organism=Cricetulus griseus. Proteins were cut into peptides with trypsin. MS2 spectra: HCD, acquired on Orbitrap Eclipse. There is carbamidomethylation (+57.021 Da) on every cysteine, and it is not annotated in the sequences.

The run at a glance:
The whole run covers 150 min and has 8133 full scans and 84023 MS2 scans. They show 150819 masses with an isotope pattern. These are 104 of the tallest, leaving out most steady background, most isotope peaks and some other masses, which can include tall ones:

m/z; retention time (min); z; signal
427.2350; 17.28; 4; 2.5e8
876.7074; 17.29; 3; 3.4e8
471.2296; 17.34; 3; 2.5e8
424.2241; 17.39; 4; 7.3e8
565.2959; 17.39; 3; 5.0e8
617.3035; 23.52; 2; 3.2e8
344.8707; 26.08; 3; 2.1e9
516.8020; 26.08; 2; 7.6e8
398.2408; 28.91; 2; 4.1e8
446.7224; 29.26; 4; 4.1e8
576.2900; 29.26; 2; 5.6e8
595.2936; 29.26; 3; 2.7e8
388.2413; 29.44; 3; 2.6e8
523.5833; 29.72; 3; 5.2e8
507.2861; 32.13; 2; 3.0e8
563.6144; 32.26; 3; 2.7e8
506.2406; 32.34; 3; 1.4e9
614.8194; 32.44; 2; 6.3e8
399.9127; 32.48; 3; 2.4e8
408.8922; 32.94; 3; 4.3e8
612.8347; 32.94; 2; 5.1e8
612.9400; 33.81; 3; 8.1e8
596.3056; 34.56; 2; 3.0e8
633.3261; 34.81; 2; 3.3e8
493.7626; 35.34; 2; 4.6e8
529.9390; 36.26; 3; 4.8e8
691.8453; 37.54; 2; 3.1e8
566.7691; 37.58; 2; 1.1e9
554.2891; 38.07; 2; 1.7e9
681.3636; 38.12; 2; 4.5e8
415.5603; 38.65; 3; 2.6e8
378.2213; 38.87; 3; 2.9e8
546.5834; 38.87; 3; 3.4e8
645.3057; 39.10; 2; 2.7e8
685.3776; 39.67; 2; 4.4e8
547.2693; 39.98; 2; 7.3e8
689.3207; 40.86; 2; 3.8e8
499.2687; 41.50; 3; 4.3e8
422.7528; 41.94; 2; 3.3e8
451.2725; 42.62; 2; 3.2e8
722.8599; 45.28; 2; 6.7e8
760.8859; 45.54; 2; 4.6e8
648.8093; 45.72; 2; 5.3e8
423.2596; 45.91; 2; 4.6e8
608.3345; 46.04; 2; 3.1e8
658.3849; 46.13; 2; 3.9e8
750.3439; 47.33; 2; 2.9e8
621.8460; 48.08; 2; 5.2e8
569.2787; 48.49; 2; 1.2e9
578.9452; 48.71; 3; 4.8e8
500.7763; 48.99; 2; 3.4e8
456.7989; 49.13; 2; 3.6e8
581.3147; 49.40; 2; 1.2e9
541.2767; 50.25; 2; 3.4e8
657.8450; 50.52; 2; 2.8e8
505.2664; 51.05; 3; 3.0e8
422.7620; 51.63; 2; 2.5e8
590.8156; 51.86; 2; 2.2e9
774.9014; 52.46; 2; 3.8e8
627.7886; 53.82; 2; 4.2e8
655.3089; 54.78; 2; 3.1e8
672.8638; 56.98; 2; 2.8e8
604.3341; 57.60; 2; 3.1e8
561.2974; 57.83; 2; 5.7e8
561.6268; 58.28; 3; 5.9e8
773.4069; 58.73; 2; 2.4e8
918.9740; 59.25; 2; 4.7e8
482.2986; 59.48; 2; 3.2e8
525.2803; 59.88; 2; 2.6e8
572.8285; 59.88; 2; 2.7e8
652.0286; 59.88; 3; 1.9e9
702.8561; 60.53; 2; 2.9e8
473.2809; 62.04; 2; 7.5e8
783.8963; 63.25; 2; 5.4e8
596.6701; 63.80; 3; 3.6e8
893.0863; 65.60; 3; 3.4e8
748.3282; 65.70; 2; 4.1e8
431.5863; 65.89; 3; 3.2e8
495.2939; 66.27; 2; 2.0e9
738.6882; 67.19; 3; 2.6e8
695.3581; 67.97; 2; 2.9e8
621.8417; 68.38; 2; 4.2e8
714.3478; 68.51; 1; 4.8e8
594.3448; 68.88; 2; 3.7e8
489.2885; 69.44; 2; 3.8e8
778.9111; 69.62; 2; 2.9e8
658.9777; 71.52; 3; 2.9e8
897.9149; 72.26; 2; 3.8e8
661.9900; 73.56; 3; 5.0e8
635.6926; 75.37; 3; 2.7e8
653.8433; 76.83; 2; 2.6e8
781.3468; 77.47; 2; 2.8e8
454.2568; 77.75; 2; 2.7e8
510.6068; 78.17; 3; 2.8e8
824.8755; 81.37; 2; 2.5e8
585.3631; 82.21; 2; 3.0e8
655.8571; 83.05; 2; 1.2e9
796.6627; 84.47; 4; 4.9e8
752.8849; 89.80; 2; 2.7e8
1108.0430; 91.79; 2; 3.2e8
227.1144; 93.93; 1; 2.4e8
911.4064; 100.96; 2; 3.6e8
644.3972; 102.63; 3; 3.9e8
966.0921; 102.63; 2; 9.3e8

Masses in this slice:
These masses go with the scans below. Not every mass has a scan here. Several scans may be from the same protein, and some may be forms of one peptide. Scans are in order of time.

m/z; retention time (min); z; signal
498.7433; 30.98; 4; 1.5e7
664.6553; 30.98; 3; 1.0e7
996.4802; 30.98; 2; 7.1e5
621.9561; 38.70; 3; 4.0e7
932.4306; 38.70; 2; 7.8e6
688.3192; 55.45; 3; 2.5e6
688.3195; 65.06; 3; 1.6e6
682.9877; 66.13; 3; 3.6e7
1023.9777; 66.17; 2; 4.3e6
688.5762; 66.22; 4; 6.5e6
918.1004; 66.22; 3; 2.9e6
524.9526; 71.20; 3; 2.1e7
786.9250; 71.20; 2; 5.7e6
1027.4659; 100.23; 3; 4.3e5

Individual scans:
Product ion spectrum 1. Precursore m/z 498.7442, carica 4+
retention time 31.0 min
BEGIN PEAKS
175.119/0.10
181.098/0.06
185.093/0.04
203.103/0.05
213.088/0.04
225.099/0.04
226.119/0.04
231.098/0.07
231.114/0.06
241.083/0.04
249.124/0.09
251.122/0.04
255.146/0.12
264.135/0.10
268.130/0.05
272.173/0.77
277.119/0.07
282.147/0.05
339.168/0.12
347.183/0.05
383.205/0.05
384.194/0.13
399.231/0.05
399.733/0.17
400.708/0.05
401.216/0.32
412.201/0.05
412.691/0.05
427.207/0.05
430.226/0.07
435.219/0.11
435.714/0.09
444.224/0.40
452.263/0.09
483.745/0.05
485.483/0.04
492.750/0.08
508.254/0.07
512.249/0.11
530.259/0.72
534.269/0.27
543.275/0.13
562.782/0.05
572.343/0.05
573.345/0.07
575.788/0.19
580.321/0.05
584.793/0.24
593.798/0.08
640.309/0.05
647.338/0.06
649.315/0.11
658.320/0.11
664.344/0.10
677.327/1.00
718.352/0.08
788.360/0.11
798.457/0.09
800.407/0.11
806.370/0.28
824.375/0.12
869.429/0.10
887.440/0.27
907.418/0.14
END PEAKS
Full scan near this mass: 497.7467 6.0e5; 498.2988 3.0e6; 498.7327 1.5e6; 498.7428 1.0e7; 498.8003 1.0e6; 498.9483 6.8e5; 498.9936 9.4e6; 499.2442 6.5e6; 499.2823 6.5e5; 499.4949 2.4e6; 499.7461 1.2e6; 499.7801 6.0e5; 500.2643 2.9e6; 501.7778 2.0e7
Best match: KVSHQGYSPTTEFEEPR
How sure: 0.99
Alternative assignments: none in contention
Protein: Alpha-2-macroglobulin receptor-associated protein (Lrpap1, A0A8C2MNG9)
Peak annotations: 175.119 (y1), 185.093 (int SP), 203.103 (int TT), 213.088 (int TE-H2O), 225.099 (int SH), 231.098 (int TE), 249.124 (int EF-CO), 255.146 (y2-NH3), 272.173 (y2), 277.119 (int EF), 339.168 (y5++), 383.205 (y3-H2O), 400.708 (b7++), 401.216 (y3), 435.219 (b8-H2O++), 435.714 (b8-NH3++), 444.224 (b8++), 452.263 (b4), 483.745 (b9-H2O++), 492.750 (b9++), 512.249 (y4-H2O), 530.259 (y4), 534.269 (b10-H2O++), 543.275 (b10++), 580.321 (b5), 584.793 (b11-H2O++), 593.798 (b11++), 649.315 (b12-H2O++), 658.320 (b12++), 677.327 (y5), 788.360 (y6-H2O), 800.407 (b7), 806.370 (y6), 869.429 (b8-H2O), 887.440 (b8), 907.418 (y7)

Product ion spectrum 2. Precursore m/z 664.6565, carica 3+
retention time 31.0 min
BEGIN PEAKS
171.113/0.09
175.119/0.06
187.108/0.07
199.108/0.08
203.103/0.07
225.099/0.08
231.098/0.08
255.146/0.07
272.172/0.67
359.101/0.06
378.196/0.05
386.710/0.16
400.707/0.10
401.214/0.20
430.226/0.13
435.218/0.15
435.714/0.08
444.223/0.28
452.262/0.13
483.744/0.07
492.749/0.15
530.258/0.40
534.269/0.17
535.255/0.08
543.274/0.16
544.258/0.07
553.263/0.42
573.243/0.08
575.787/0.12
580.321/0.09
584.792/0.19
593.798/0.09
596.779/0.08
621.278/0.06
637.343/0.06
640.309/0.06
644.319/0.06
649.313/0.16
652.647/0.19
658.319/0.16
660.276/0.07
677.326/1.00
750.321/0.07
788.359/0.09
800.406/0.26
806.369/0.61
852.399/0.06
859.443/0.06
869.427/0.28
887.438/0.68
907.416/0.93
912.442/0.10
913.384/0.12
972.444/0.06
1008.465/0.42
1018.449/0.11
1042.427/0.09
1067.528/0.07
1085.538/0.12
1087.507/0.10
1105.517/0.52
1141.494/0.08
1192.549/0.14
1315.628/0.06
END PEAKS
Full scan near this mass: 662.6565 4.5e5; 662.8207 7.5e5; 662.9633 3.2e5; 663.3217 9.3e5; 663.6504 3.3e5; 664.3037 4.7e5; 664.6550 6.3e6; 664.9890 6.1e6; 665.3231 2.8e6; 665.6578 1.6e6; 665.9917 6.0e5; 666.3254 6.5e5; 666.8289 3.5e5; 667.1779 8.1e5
The same neutral mass as scan 1, at another charge and at about the same time. The peaks in common include scan 1's b12++, y1, y2, y3, y4, y5, y6 and y7.
Best match: KVSHQGYSPTTEFEEPR
How sure: 0.99
Alternative assignments: none in contention
Protein: Alpha-2-macroglobulin receptor-associated protein (Lrpap1, A0A8C2MNG9)
Peak annotations: 171.113 (int PT-CO), 175.119 (y1), 187.108 (int VS), 199.108 (int PT), 203.103 (int TT), 225.099 (int SH), 231.098 (int TE), 255.146 (y2-NH3), 272.172 (y2), 400.707 (b7++), 401.214 (y3), 435.218 (b8-H2O++), 435.714 (b8-NH3++), 444.223 (b8++), 452.262 (b4), 483.744 (b9-H2O++), 492.749 (b9++), 530.258 (y4), 534.269 (b10-H2O++), 543.274 (b10++), 544.258 (y9-H2O++), 553.263 (y9++), 580.321 (b5), 584.792 (b11-H2O++), 593.798 (b11++), 596.779 (y10++), 637.343 (b6), 649.313 (b12-H2O++), 658.319 (b12++), 677.326 (y5), 788.359 (y6-H2O), 800.406 (b7), 806.369 (y6), 859.443 (a8), 869.427 (b8-H2O), 887.438 (b8), 907.416 (y7), 1008.465 (y8), 1067.528 (b10-H2O), 1085.538 (b10), 1087.507 (y9-H2O), 1105.517 (y9), 1192.549 (y10), 1315.628 (b12)

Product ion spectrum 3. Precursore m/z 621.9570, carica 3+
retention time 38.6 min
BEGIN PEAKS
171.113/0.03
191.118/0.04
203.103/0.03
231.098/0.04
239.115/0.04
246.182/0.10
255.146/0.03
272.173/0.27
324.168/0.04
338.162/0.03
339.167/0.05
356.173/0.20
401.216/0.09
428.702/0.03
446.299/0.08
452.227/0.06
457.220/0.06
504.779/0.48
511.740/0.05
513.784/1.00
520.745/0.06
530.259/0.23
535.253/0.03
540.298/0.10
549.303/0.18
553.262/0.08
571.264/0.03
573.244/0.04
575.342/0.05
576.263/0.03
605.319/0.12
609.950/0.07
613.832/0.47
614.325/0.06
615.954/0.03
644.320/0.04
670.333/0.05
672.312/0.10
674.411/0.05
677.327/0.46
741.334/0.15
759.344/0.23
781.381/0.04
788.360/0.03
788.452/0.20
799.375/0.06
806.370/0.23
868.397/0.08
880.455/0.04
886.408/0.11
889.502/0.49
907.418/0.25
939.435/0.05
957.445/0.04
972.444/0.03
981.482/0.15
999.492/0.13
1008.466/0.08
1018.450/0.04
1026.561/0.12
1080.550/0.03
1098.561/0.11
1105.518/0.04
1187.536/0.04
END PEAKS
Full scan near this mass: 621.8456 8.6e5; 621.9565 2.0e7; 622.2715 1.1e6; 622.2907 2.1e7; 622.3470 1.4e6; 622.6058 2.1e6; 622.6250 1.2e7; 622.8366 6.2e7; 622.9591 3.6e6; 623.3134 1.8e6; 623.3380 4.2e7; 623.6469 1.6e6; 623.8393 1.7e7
Against scan 2, this peptide measures about 128.10 Da lighter. Recurring here: that scan's y3, y4, y5, y6, y7, y8, y9 and y9++. Moved by the same mass, divided by the ion's charge: scan 2's b4 to 324.168 (b3 here), b5 to 452.227 (b4 here), b7 to 672.312 (b6 here), b8 to 759.344 (b7 here), b9++ to 428.702 (b8++ here).
Best match: VSHQGYSPTTEFEEPR
How sure: 0.99
Alternative assignments: none in contention
Protein: Alpha-2-macroglobulin receptor-associated protein (Lrpap1, A0A8C2MNG9)
Peak annotations: 255.146 (y2-NH3), 272.173 (y2), 324.168 (b3), 339.167 (y5++), 401.216 (y3), 428.702 (b8++), 452.227 (b4), 520.745 (b10-H2O++), 530.259 (y4), 553.262 (y9++), 615.954 (p-H2O+++), 644.320 (a6), 672.312 (b6), 677.327 (y5), 741.334 (b7-H2O), 759.344 (b7), 788.360 (y6-H2O), 806.370 (y6), 907.418 (y7), 939.435 (b9-H2O), 957.445 (b9), 1008.466 (y8), 1105.518 (y9), 1187.536 (b11)
Apparently also in the isolation window: FAHTNVESLVK [z=2] - 246.182 (y2), 356.173 (b3), 446.299 (y4), 457.220 (b4), 571.264 (b5), 575.342 (y5), 670.333 (b6), 674.411 (y6), 788.452 (y7), 799.375 (b7), 886.408 (b8), 889.502 (y8), 999.492 (b9), 1026.561 (y9), 1098.561 (b10)

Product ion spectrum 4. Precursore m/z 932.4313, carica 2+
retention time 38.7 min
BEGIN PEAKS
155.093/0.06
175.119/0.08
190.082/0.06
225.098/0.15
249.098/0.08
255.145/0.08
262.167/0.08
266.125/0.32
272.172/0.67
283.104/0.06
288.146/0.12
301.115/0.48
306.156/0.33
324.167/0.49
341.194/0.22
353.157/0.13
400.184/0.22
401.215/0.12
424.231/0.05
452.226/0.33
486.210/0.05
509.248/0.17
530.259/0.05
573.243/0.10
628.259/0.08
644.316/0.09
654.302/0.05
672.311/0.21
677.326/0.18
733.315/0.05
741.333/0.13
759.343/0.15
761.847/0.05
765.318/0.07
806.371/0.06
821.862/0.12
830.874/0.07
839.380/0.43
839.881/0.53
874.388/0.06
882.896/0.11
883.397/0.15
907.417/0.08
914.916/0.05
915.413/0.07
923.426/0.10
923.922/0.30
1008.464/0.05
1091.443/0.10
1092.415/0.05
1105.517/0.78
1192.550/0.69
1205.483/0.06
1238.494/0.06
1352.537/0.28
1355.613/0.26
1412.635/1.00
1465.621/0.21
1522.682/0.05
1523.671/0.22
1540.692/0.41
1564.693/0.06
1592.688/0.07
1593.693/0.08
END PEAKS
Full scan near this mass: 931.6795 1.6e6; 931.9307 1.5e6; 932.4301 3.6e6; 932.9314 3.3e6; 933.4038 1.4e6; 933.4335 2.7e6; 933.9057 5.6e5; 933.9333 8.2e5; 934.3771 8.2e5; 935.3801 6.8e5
Same neutral mass as scan 3, in a different charge state and at about the same time. The peaks in common include that scan's y2, y3, y4, y5, y6, y7, y8 and y9.
Best match: VSHQGYSPTTEFEEPR
How sure: 0.99
Alternative assignments: none in contention
Protein: Alpha-2-macroglobulin receptor-associated protein (Lrpap1, A0A8C2MNG9)
Peak annotations: 175.119 (y1), 225.098 (int SH), 255.145 (y2-NH3), 266.125 (int HQ), 272.172 (y2), 306.156 (b3-H2O), 324.167 (b3), 353.157 (int SHQ), 401.215 (y3), 424.231 (a4), 452.226 (b4), 486.210 (int HQGY), 509.248 (b5), 530.259 (y4), 644.316 (a6), 654.302 (b6-H2O), 672.311 (b6), 677.326 (y5), 741.333 (b7-H2O), 759.343 (b7), 761.847 (y13-H2O++), 806.371 (y6), 830.874 (y14-NH3++), 839.380 (y14++), 839.881 (y14++ iso1), 874.388 (y15-NH3++), 882.896 (y15++), 883.397 (y15++ iso1), 907.417 (y7), 923.426 (p-H2O++), 923.922 (p-NH3++), 1008.464 (y8), 1105.517 (y9), 1192.550 (y10), 1355.613 (y11), 1412.635 (y12), 1522.682 (y13-H2O), 1523.671 (y13-NH3), 1540.692 (y13), 1564.693 (a14), 1592.688 (b14), 1593.693 (b14 iso1)

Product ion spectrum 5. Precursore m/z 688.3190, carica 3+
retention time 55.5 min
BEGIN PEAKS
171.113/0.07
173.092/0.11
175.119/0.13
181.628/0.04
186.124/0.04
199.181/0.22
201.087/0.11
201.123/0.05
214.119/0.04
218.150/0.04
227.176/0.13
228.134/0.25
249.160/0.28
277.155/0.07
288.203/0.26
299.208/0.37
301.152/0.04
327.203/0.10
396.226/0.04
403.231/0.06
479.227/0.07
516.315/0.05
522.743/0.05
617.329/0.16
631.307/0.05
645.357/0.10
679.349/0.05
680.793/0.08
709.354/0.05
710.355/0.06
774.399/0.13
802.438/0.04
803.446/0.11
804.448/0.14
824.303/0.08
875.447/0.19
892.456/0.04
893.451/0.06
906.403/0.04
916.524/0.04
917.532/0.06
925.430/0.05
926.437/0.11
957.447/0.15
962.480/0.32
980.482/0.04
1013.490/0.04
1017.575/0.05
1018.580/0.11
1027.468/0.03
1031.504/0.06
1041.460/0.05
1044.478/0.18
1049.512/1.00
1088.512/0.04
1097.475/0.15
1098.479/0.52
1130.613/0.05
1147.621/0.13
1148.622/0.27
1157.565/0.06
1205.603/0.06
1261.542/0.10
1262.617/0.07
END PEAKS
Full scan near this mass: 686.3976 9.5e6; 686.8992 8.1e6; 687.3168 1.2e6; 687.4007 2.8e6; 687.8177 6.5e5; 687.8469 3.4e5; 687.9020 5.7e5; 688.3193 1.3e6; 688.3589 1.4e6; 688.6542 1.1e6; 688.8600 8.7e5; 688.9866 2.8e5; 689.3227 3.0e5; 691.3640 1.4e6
Best match: AEEGYENLLSPSDM(+15.99)NHLK
How sure: 0.60
Alternative assignments: something unlisted (0.40)
Protein: Alpha-2-macroglobulin receptor-associated protein (Lrpap1, A0A8C2MNG9), if the peptide is right
Peak annotations: 173.092 (a2), 201.087 (b2), 479.227 (y8++), 522.743 (y9++), 893.451 (y8-CH4SO), 957.447 (y8), 980.482 (y9-CH4SO), 1044.478 (y9), 1157.565 (y10)

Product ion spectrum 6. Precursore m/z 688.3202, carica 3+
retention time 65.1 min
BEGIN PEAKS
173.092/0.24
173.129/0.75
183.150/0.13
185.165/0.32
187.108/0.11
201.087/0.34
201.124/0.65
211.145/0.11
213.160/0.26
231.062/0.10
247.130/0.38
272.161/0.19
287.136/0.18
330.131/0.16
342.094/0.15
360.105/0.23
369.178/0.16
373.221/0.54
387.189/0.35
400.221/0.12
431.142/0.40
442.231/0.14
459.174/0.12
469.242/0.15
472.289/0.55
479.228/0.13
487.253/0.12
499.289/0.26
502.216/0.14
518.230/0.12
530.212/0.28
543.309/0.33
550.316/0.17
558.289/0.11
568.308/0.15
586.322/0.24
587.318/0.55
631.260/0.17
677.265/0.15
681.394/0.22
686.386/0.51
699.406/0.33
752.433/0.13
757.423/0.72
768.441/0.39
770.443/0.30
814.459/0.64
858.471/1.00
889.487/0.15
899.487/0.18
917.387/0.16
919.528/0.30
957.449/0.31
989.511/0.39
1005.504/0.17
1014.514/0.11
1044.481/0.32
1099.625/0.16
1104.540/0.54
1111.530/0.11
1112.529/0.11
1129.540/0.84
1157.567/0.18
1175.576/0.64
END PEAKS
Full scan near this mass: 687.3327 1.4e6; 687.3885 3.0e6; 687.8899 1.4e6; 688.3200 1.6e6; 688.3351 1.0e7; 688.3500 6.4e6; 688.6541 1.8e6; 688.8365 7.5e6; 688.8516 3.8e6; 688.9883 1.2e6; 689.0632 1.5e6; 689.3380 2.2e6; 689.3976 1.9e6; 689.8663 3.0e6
Best match: AEEGYENLLSPSDM(+15.99)NHLK
How sure: 0.90
Alternative assignments: none in contention
Protein: Alpha-2-macroglobulin receptor-associated protein (Lrpap1, A0A8C2MNG9)
Peak annotations: 173.092 (a2), 201.087 (b2), 330.131 (b3), 387.189 (y6++), 479.228 (y8++), 957.449 (y8), 1044.481 (y9), 1157.567 (y10)
Apparently also in the isolation window: SLADMTAVDVPTR [z=2] - 201.124 (b2), 272.161 (b3), 373.221 (y3), 472.289 (y4), 518.230 (b5), 587.318 (y5), 686.386 (y6), 757.423 (y7), 858.471 (y8), 989.511 (y9), 1104.540 (y10), 1175.576 (y11)

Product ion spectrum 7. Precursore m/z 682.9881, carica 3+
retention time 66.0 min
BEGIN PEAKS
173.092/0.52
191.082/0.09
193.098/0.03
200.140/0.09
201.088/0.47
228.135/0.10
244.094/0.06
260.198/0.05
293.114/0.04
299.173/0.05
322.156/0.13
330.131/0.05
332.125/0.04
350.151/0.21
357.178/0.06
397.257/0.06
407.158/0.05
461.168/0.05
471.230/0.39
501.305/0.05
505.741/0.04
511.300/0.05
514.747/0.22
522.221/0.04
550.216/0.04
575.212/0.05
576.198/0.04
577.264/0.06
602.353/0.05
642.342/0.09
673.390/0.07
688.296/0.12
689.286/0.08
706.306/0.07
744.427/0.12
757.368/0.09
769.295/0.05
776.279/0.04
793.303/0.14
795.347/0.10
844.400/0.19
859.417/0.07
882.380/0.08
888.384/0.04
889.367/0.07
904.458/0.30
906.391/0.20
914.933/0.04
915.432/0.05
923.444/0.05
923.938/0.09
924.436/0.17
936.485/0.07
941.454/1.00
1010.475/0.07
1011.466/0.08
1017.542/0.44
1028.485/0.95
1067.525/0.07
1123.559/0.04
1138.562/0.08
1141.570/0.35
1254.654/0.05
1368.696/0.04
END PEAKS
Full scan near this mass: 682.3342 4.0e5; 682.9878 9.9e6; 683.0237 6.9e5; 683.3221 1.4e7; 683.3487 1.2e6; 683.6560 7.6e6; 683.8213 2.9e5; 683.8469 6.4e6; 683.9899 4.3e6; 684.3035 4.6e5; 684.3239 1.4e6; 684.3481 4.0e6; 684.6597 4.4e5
Compared with scan 6, this peptide measures about 16.00 Da lighter. Recurring here: that scan's b2 and b3. Shifted by that mass, divided by the ion's charge: scan 6's y8 to 941.454, y8++ to 471.230, y9 to 1028.485, y10 to 1141.570.
Best match: AEEGYENLLSPSDMNHLK
How sure: 0.99
Alternative assignments: none in contention
Protein: Alpha-2-macroglobulin receptor-associated protein (Lrpap1, A0A8C2MNG9)
Peak annotations: 173.092 (a2), 200.140 (int NL-CO), 201.088 (b2), 228.135 (int NL), 244.094 (int EN), 260.198 (y2), 293.114 (int YE), 330.131 (b3), 357.178 (int ENL), 397.257 (y3), 407.158 (int YEN), 471.230 (y8++), 505.741 (y9-H2O++), 511.300 (y4), 514.747 (y9++), 522.221 (a5), 550.216 (b5), 642.342 (y5), 757.368 (y6), 776.279 (b7-NH3), 793.303 (b7), 844.400 (y7), 859.417 (y15++), 888.384 (b8-H2O), 889.367 (b8-NH3), 906.391 (b8), 914.933 (y16-H2O++), 915.432 (y16-NH3++), 923.444 (y8-H2O), 923.938 (y16++), 924.436 (y16++ iso1), 941.454 (y8), 1010.475 (y9-H2O), 1011.466 (y9-NH3), 1028.485 (y9), 1123.559 (y10-H2O), 1141.570 (y10), 1254.654 (y11), 1368.696 (y12)
Apparently also in the isolation window: YWLCAATGPSIK [z=2] - 350.151 (b2), 501.305 (y5), 602.353 (y6), 673.390 (y7), 744.427 (y8), 904.458 (y9), 1017.542 (y10)

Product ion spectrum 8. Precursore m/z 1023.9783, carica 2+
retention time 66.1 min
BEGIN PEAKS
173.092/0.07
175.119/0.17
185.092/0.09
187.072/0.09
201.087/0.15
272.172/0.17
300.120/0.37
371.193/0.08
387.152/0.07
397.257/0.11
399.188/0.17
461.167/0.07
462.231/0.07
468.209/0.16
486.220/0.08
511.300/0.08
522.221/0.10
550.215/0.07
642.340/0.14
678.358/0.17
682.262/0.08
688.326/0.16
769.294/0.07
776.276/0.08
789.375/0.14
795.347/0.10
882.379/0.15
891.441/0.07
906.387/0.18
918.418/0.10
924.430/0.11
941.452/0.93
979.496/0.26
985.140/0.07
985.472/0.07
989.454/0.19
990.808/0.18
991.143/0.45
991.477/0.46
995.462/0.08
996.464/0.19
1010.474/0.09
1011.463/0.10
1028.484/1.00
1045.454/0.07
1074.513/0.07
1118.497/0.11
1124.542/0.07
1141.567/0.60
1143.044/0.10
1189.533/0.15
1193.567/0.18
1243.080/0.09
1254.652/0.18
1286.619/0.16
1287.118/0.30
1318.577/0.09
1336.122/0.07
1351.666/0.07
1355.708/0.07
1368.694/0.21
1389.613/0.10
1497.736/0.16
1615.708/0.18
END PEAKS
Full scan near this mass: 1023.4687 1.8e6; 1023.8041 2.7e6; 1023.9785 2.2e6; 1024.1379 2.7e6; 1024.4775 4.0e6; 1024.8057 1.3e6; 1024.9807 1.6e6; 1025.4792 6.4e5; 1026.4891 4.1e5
The same neutral mass as scan 7, at another charge and at about the same time. The peaks in common include scan 7's y3, y4, y5, y8, y9, y10, y11 and y12.
Best match: AEEGYENLLSPSDMNHLK
How sure: 0.99
Alternative assignments: none in contention
Protein: Alpha-2-macroglobulin receptor-associated protein (Lrpap1, A0A8C2MNG9)
Peak annotations: 173.092 (a2), 185.092 (int SP), 187.072 (int EG), 201.087 (b2), 300.120 (int PSD), 387.152 (b4), 397.257 (y3), 511.300 (y4), 522.221 (a5), 550.215 (b5), 642.340 (y5), 682.262 (int PSDMNH), 776.276 (b7-NH3), 906.387 (b8), 924.430 (y8-NH3), 941.452 (y8), 1010.474 (y9-H2O), 1011.463 (y9-NH3), 1028.484 (y9), 1124.542 (y10-NH3), 1141.567 (y10), 1254.652 (y11), 1351.666 (y12-NH3), 1368.694 (y12), 1497.736 (y13)

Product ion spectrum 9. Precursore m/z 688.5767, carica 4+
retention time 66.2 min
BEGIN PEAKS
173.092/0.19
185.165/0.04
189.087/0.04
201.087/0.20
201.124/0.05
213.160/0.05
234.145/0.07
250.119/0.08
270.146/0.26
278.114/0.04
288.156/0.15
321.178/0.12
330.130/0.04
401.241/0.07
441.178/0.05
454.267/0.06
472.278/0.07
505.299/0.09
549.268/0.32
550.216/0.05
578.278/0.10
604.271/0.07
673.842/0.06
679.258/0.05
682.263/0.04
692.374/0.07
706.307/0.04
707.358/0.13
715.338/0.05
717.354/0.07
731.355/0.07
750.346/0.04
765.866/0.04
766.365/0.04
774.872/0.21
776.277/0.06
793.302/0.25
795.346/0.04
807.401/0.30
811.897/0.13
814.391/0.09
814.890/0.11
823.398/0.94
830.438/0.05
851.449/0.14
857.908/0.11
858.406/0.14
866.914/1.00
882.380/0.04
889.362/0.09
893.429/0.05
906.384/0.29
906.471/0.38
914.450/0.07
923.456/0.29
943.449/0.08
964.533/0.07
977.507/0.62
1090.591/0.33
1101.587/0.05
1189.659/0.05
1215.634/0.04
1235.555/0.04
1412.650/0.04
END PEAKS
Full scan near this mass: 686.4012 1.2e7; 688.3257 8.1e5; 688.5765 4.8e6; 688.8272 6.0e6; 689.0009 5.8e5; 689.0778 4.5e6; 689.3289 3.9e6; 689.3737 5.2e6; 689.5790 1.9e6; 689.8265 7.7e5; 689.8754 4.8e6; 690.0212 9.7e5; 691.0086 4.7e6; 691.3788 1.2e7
Compared with scan 6, the neutral mass is about 688.34 Da heavier. Recurring here: that scan's b2 and b3. Shifted by that mass, divided by the ion's charge: scan 6's y6++ to 731.355 (y13++ here), y8++ to 823.398 (y15++ here).
Best match: AEEGYENLLSPSDM(+15.99)NHLKSDALSSK
How sure: 0.95
Alternative assignments: none in contention
Protein: Alpha-2-macroglobulin receptor-associated protein (Lrpap1, A0A8C2MNG9)
Peak annotations: 173.092 (a2), 201.087 (b2), 201.124 (int LS), 234.145 (y2), 321.178 (y3), 330.130 (b3), 505.299 (y5), 549.268 (y15+++), 550.216 (b5), 578.278 (y16+++), 673.842 (y12++), 679.258 (b6), 707.358 (y7), 731.355 (y13++), 765.866 (y14-H2O++), 766.365 (y14-NH3++), 774.872 (y14++), 776.277 (b7-NH3), 793.302 (b7), 814.391 (y15-H2O++), 814.890 (y15-NH3++), 823.398 (y15++), 857.908 (y16-H2O++), 858.406 (y16-NH3++), 866.914 (y16++), 889.362 (b8-NH3), 906.384 (b8), 914.450 (y17-H2O++), 923.456 (y17++)
Apparently also in the isolation window: STVLAVDNFNGIK [z=2] - 189.087 (b2), 288.156 (b3), 401.241 (b4), 472.278 (b5), 692.374 (y6), 807.401 (y7), 906.471 (y8), 977.507 (y9), 1090.591 (y10), 1189.659 (y11)

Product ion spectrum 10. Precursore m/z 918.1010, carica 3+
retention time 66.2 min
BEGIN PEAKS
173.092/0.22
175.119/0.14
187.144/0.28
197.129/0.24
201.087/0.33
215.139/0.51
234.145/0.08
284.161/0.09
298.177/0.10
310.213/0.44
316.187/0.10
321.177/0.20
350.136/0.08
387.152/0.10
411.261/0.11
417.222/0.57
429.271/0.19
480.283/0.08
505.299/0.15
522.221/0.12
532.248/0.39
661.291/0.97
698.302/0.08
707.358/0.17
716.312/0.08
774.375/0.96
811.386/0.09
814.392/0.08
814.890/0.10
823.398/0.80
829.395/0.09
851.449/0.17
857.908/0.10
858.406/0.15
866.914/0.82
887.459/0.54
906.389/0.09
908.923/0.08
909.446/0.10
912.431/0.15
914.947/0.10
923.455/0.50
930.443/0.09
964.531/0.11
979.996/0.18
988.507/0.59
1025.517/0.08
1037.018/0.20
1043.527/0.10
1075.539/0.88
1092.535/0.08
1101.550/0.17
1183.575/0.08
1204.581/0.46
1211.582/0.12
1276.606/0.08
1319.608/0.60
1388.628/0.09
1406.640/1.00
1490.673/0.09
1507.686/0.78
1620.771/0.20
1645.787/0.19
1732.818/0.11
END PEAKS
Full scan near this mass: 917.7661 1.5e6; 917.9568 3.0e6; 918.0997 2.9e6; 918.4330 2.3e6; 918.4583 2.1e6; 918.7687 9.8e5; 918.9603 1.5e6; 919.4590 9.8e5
Best match: AEEGYENLLSPSDM(+15.99)NHLKSDALSSK with an M+1 precursor
How sure: 0.90
Alternative assignments: AEEGYENLLSP(+15.99)SDMNHLKSDALSSK with an M+1 precursor (0.10)
Same sequence; the site is what is uncertain.
Protein: Alpha-2-macroglobulin receptor-associated protein (Lrpap1, A0A8C2MNG9)
Peak annotations for the leading candidate: 173.092 (a2), 201.087 (b2), 234.145 (y2), 298.177 (int LSP), 321.177 (y3), 350.136 (int EGY), 387.152 (b4), 411.261 (int LLSP), 505.299 (y5), 707.358 (y7), 814.392 (y15-H2O++), 814.890 (y15-NH3++), 823.398 (y15++), 857.908 (y16-H2O++), 858.406 (y16-NH3++), 866.914 (y16++), 906.389 (b8), 914.947 (y17-NH3++), 923.455 (y17++), 979.996 (y18++), 1037.018 (y19++), 1092.535 (y20-H2O++), 1101.550 (y20++), 1211.582 (y22++), 1645.787 (y15), 1732.818 (y16)

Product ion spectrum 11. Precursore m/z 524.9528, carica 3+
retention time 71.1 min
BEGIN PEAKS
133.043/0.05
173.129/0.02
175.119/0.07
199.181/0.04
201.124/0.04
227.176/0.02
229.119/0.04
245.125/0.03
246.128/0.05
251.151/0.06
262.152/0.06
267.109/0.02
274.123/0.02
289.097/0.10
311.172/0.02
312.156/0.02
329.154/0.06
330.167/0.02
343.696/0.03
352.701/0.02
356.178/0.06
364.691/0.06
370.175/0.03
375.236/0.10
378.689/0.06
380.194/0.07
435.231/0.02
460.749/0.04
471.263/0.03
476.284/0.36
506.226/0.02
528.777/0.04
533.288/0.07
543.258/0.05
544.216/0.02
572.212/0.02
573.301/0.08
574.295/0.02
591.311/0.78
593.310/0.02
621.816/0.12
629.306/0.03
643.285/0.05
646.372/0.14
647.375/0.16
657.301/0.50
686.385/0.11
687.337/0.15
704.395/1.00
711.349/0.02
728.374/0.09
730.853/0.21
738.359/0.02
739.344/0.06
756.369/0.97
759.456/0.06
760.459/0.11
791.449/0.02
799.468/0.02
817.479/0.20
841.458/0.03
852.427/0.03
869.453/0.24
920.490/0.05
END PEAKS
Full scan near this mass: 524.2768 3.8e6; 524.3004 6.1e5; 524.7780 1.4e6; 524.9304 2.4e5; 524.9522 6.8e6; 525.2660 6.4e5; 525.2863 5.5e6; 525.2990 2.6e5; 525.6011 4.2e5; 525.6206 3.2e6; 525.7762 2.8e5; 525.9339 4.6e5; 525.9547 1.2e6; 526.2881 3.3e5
Best match: IHEYNVLLDTLSR
How sure: 0.99
Alternative assignments: none in contention
Protein: Alpha-2-macroglobulin receptor-associated protein (Lrpap1, A0A8C2MNG9)
Peak annotations: 173.129 (int LS-CO), 175.119 (y1), 199.181 (int LL-CO), 201.124 (int LS), 227.176 (int LL), 229.119 (int LD), 245.125 (y2-NH3), 251.151 (b2), 262.152 (y2), 267.109 (int HE), 312.156 (int LDT-H2O), 329.154 (b5++), 330.167 (int LDT), 343.696 (y6-H2O++), 352.701 (y6++), 370.175 (b6-NH3++), 375.236 (y3), 378.689 (b6++), 380.194 (b3), 435.231 (b7++), 476.284 (y4), 506.226 (int EYNV), 543.258 (b4), 544.216 (int HEYN), 573.301 (y5-H2O), 591.311 (y5), 629.306 (a5), 657.301 (b5), 686.385 (y6-H2O), 704.395 (y6), 728.374 (a6), 738.359 (b6-H2O), 739.344 (b6-NH3), 756.369 (b6), 799.468 (y7-H2O), 817.479 (y7), 841.458 (a7), 852.427 (b7-NH3), 869.453 (b7)

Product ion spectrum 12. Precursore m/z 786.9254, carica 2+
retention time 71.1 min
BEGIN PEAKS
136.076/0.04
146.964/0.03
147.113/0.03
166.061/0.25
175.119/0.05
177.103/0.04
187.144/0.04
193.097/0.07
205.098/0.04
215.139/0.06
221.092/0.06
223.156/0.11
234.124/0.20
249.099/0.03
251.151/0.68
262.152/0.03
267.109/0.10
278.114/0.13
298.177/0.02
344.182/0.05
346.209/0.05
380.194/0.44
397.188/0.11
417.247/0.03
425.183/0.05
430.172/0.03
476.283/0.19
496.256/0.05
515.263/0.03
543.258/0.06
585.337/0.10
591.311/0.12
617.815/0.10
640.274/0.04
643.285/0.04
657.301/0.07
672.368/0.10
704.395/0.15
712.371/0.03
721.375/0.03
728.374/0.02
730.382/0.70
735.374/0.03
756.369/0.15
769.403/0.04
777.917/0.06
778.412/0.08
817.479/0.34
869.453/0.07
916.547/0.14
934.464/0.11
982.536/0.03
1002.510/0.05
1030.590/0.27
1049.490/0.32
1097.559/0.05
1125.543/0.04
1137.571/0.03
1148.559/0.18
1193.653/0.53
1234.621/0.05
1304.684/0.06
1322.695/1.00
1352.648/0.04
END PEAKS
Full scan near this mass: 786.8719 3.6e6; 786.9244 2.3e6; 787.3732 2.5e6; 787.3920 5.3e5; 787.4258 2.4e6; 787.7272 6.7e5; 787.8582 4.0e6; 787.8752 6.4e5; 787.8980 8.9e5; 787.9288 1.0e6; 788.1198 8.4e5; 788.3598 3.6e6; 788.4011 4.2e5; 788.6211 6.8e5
The same neutral mass as scan 11, at another charge and at about the same time. Shared peaks include that scan's b6, b7, y1, y2, y4, y5, y6 and y7.
Best match: IHEYNVLLDTLSR
How sure: 0.99
Alternative assignments: none in contention
Protein: Alpha-2-macroglobulin receptor-associated protein (Lrpap1, A0A8C2MNG9)
Peak annotations: 136.076 (Imm-Y), 175.119 (y1), 187.144 (int TL-CO), 215.139 (int TL), 223.156 (a2), 249.099 (int HE-H2O), 251.151 (b2), 262.152 (y2), 267.109 (int HE), 278.114 (int YN), 380.194 (b3), 430.172 (int HEY), 476.283 (y4), 515.263 (a4), 543.258 (b4), 591.311 (y5), 640.274 (b5-NH3), 657.301 (b5), 704.395 (y6), 721.375 (y12-H2O++), 728.374 (a6), 730.382 (y12++), 756.369 (b6), 777.917 (p-H2O++), 778.412 (p-NH3++), 817.479 (y7), 869.453 (b7), 916.547 (y8), 982.536 (b8), 1030.590 (y9), 1097.559 (b9), 1193.653 (y10), 1304.684 (y11-H2O), 1322.695 (y11)

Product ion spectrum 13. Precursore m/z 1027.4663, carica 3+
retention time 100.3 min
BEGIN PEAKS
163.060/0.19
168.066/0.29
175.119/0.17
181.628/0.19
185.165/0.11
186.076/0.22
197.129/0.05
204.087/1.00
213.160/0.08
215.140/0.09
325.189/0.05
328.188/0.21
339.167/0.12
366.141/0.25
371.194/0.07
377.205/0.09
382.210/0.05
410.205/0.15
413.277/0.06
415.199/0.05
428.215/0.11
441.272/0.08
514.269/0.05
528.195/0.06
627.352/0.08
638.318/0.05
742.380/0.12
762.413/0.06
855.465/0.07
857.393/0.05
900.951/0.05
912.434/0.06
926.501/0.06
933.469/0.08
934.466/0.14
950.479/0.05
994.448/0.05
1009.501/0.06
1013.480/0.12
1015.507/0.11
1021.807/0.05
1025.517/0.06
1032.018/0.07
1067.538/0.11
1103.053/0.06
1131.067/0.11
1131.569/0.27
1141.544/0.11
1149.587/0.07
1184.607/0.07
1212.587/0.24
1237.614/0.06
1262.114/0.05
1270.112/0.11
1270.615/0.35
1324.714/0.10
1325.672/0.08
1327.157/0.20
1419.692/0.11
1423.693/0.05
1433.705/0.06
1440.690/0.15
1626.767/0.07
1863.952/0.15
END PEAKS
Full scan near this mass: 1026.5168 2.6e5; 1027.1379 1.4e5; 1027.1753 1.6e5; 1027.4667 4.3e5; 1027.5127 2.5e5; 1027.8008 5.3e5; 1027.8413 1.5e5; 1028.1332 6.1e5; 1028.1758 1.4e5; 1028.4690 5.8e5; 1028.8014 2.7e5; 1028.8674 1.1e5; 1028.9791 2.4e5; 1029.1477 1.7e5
Best match: unknown

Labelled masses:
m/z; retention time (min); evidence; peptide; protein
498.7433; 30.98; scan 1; KVSHQGYSPTTEFEEPR; Lrpap1
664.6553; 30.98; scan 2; KVSHQGYSPTTEFEEPR; Lrpap1
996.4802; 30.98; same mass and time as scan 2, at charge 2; KVSHQGYSPTTEFEEPR; Lrpap1
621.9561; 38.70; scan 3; VSHQGYSPTTEFEEPR; Lrpap1
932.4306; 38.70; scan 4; VSHQGYSPTTEFEEPR; Lrpap1
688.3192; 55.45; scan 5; AEEGYENLLSPSDM(+15.99)NHLK (uncertain); Lrpap1, if the peptide is right
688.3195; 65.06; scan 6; AEEGYENLLSPSDM(+15.99)NHLK; Lrpap1
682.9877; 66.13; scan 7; AEEGYENLLSPSDMNHLK; Lrpap1
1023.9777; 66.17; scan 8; AEEGYENLLSPSDMNHLK; Lrpap1
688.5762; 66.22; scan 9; AEEGYENLLSPSDM(+15.99)NHLKSDALSSK; Lrpap1
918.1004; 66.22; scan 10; AEEGYENLLSPSDM(+15.99)NHLKSDALSSK with an M+1 precursor (site uncertain); Lrpap1
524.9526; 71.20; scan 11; IHEYNVLLDTLSR; Lrpap1
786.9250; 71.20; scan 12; IHEYNVLLDTLSR; Lrpap1
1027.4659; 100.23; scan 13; not assigned; -

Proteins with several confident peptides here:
- Scans 1, 2, 3, 4, 6, 7, 8, 9, 10, 11 and 12: 5 peptides of Alpha-2-macroglobulin receptor-associated protein (Lrpap1, A0A8C2MNG9). These scans cover residues 186-223 and 243-259 of its 360 residues. Scan 5 may belong here too.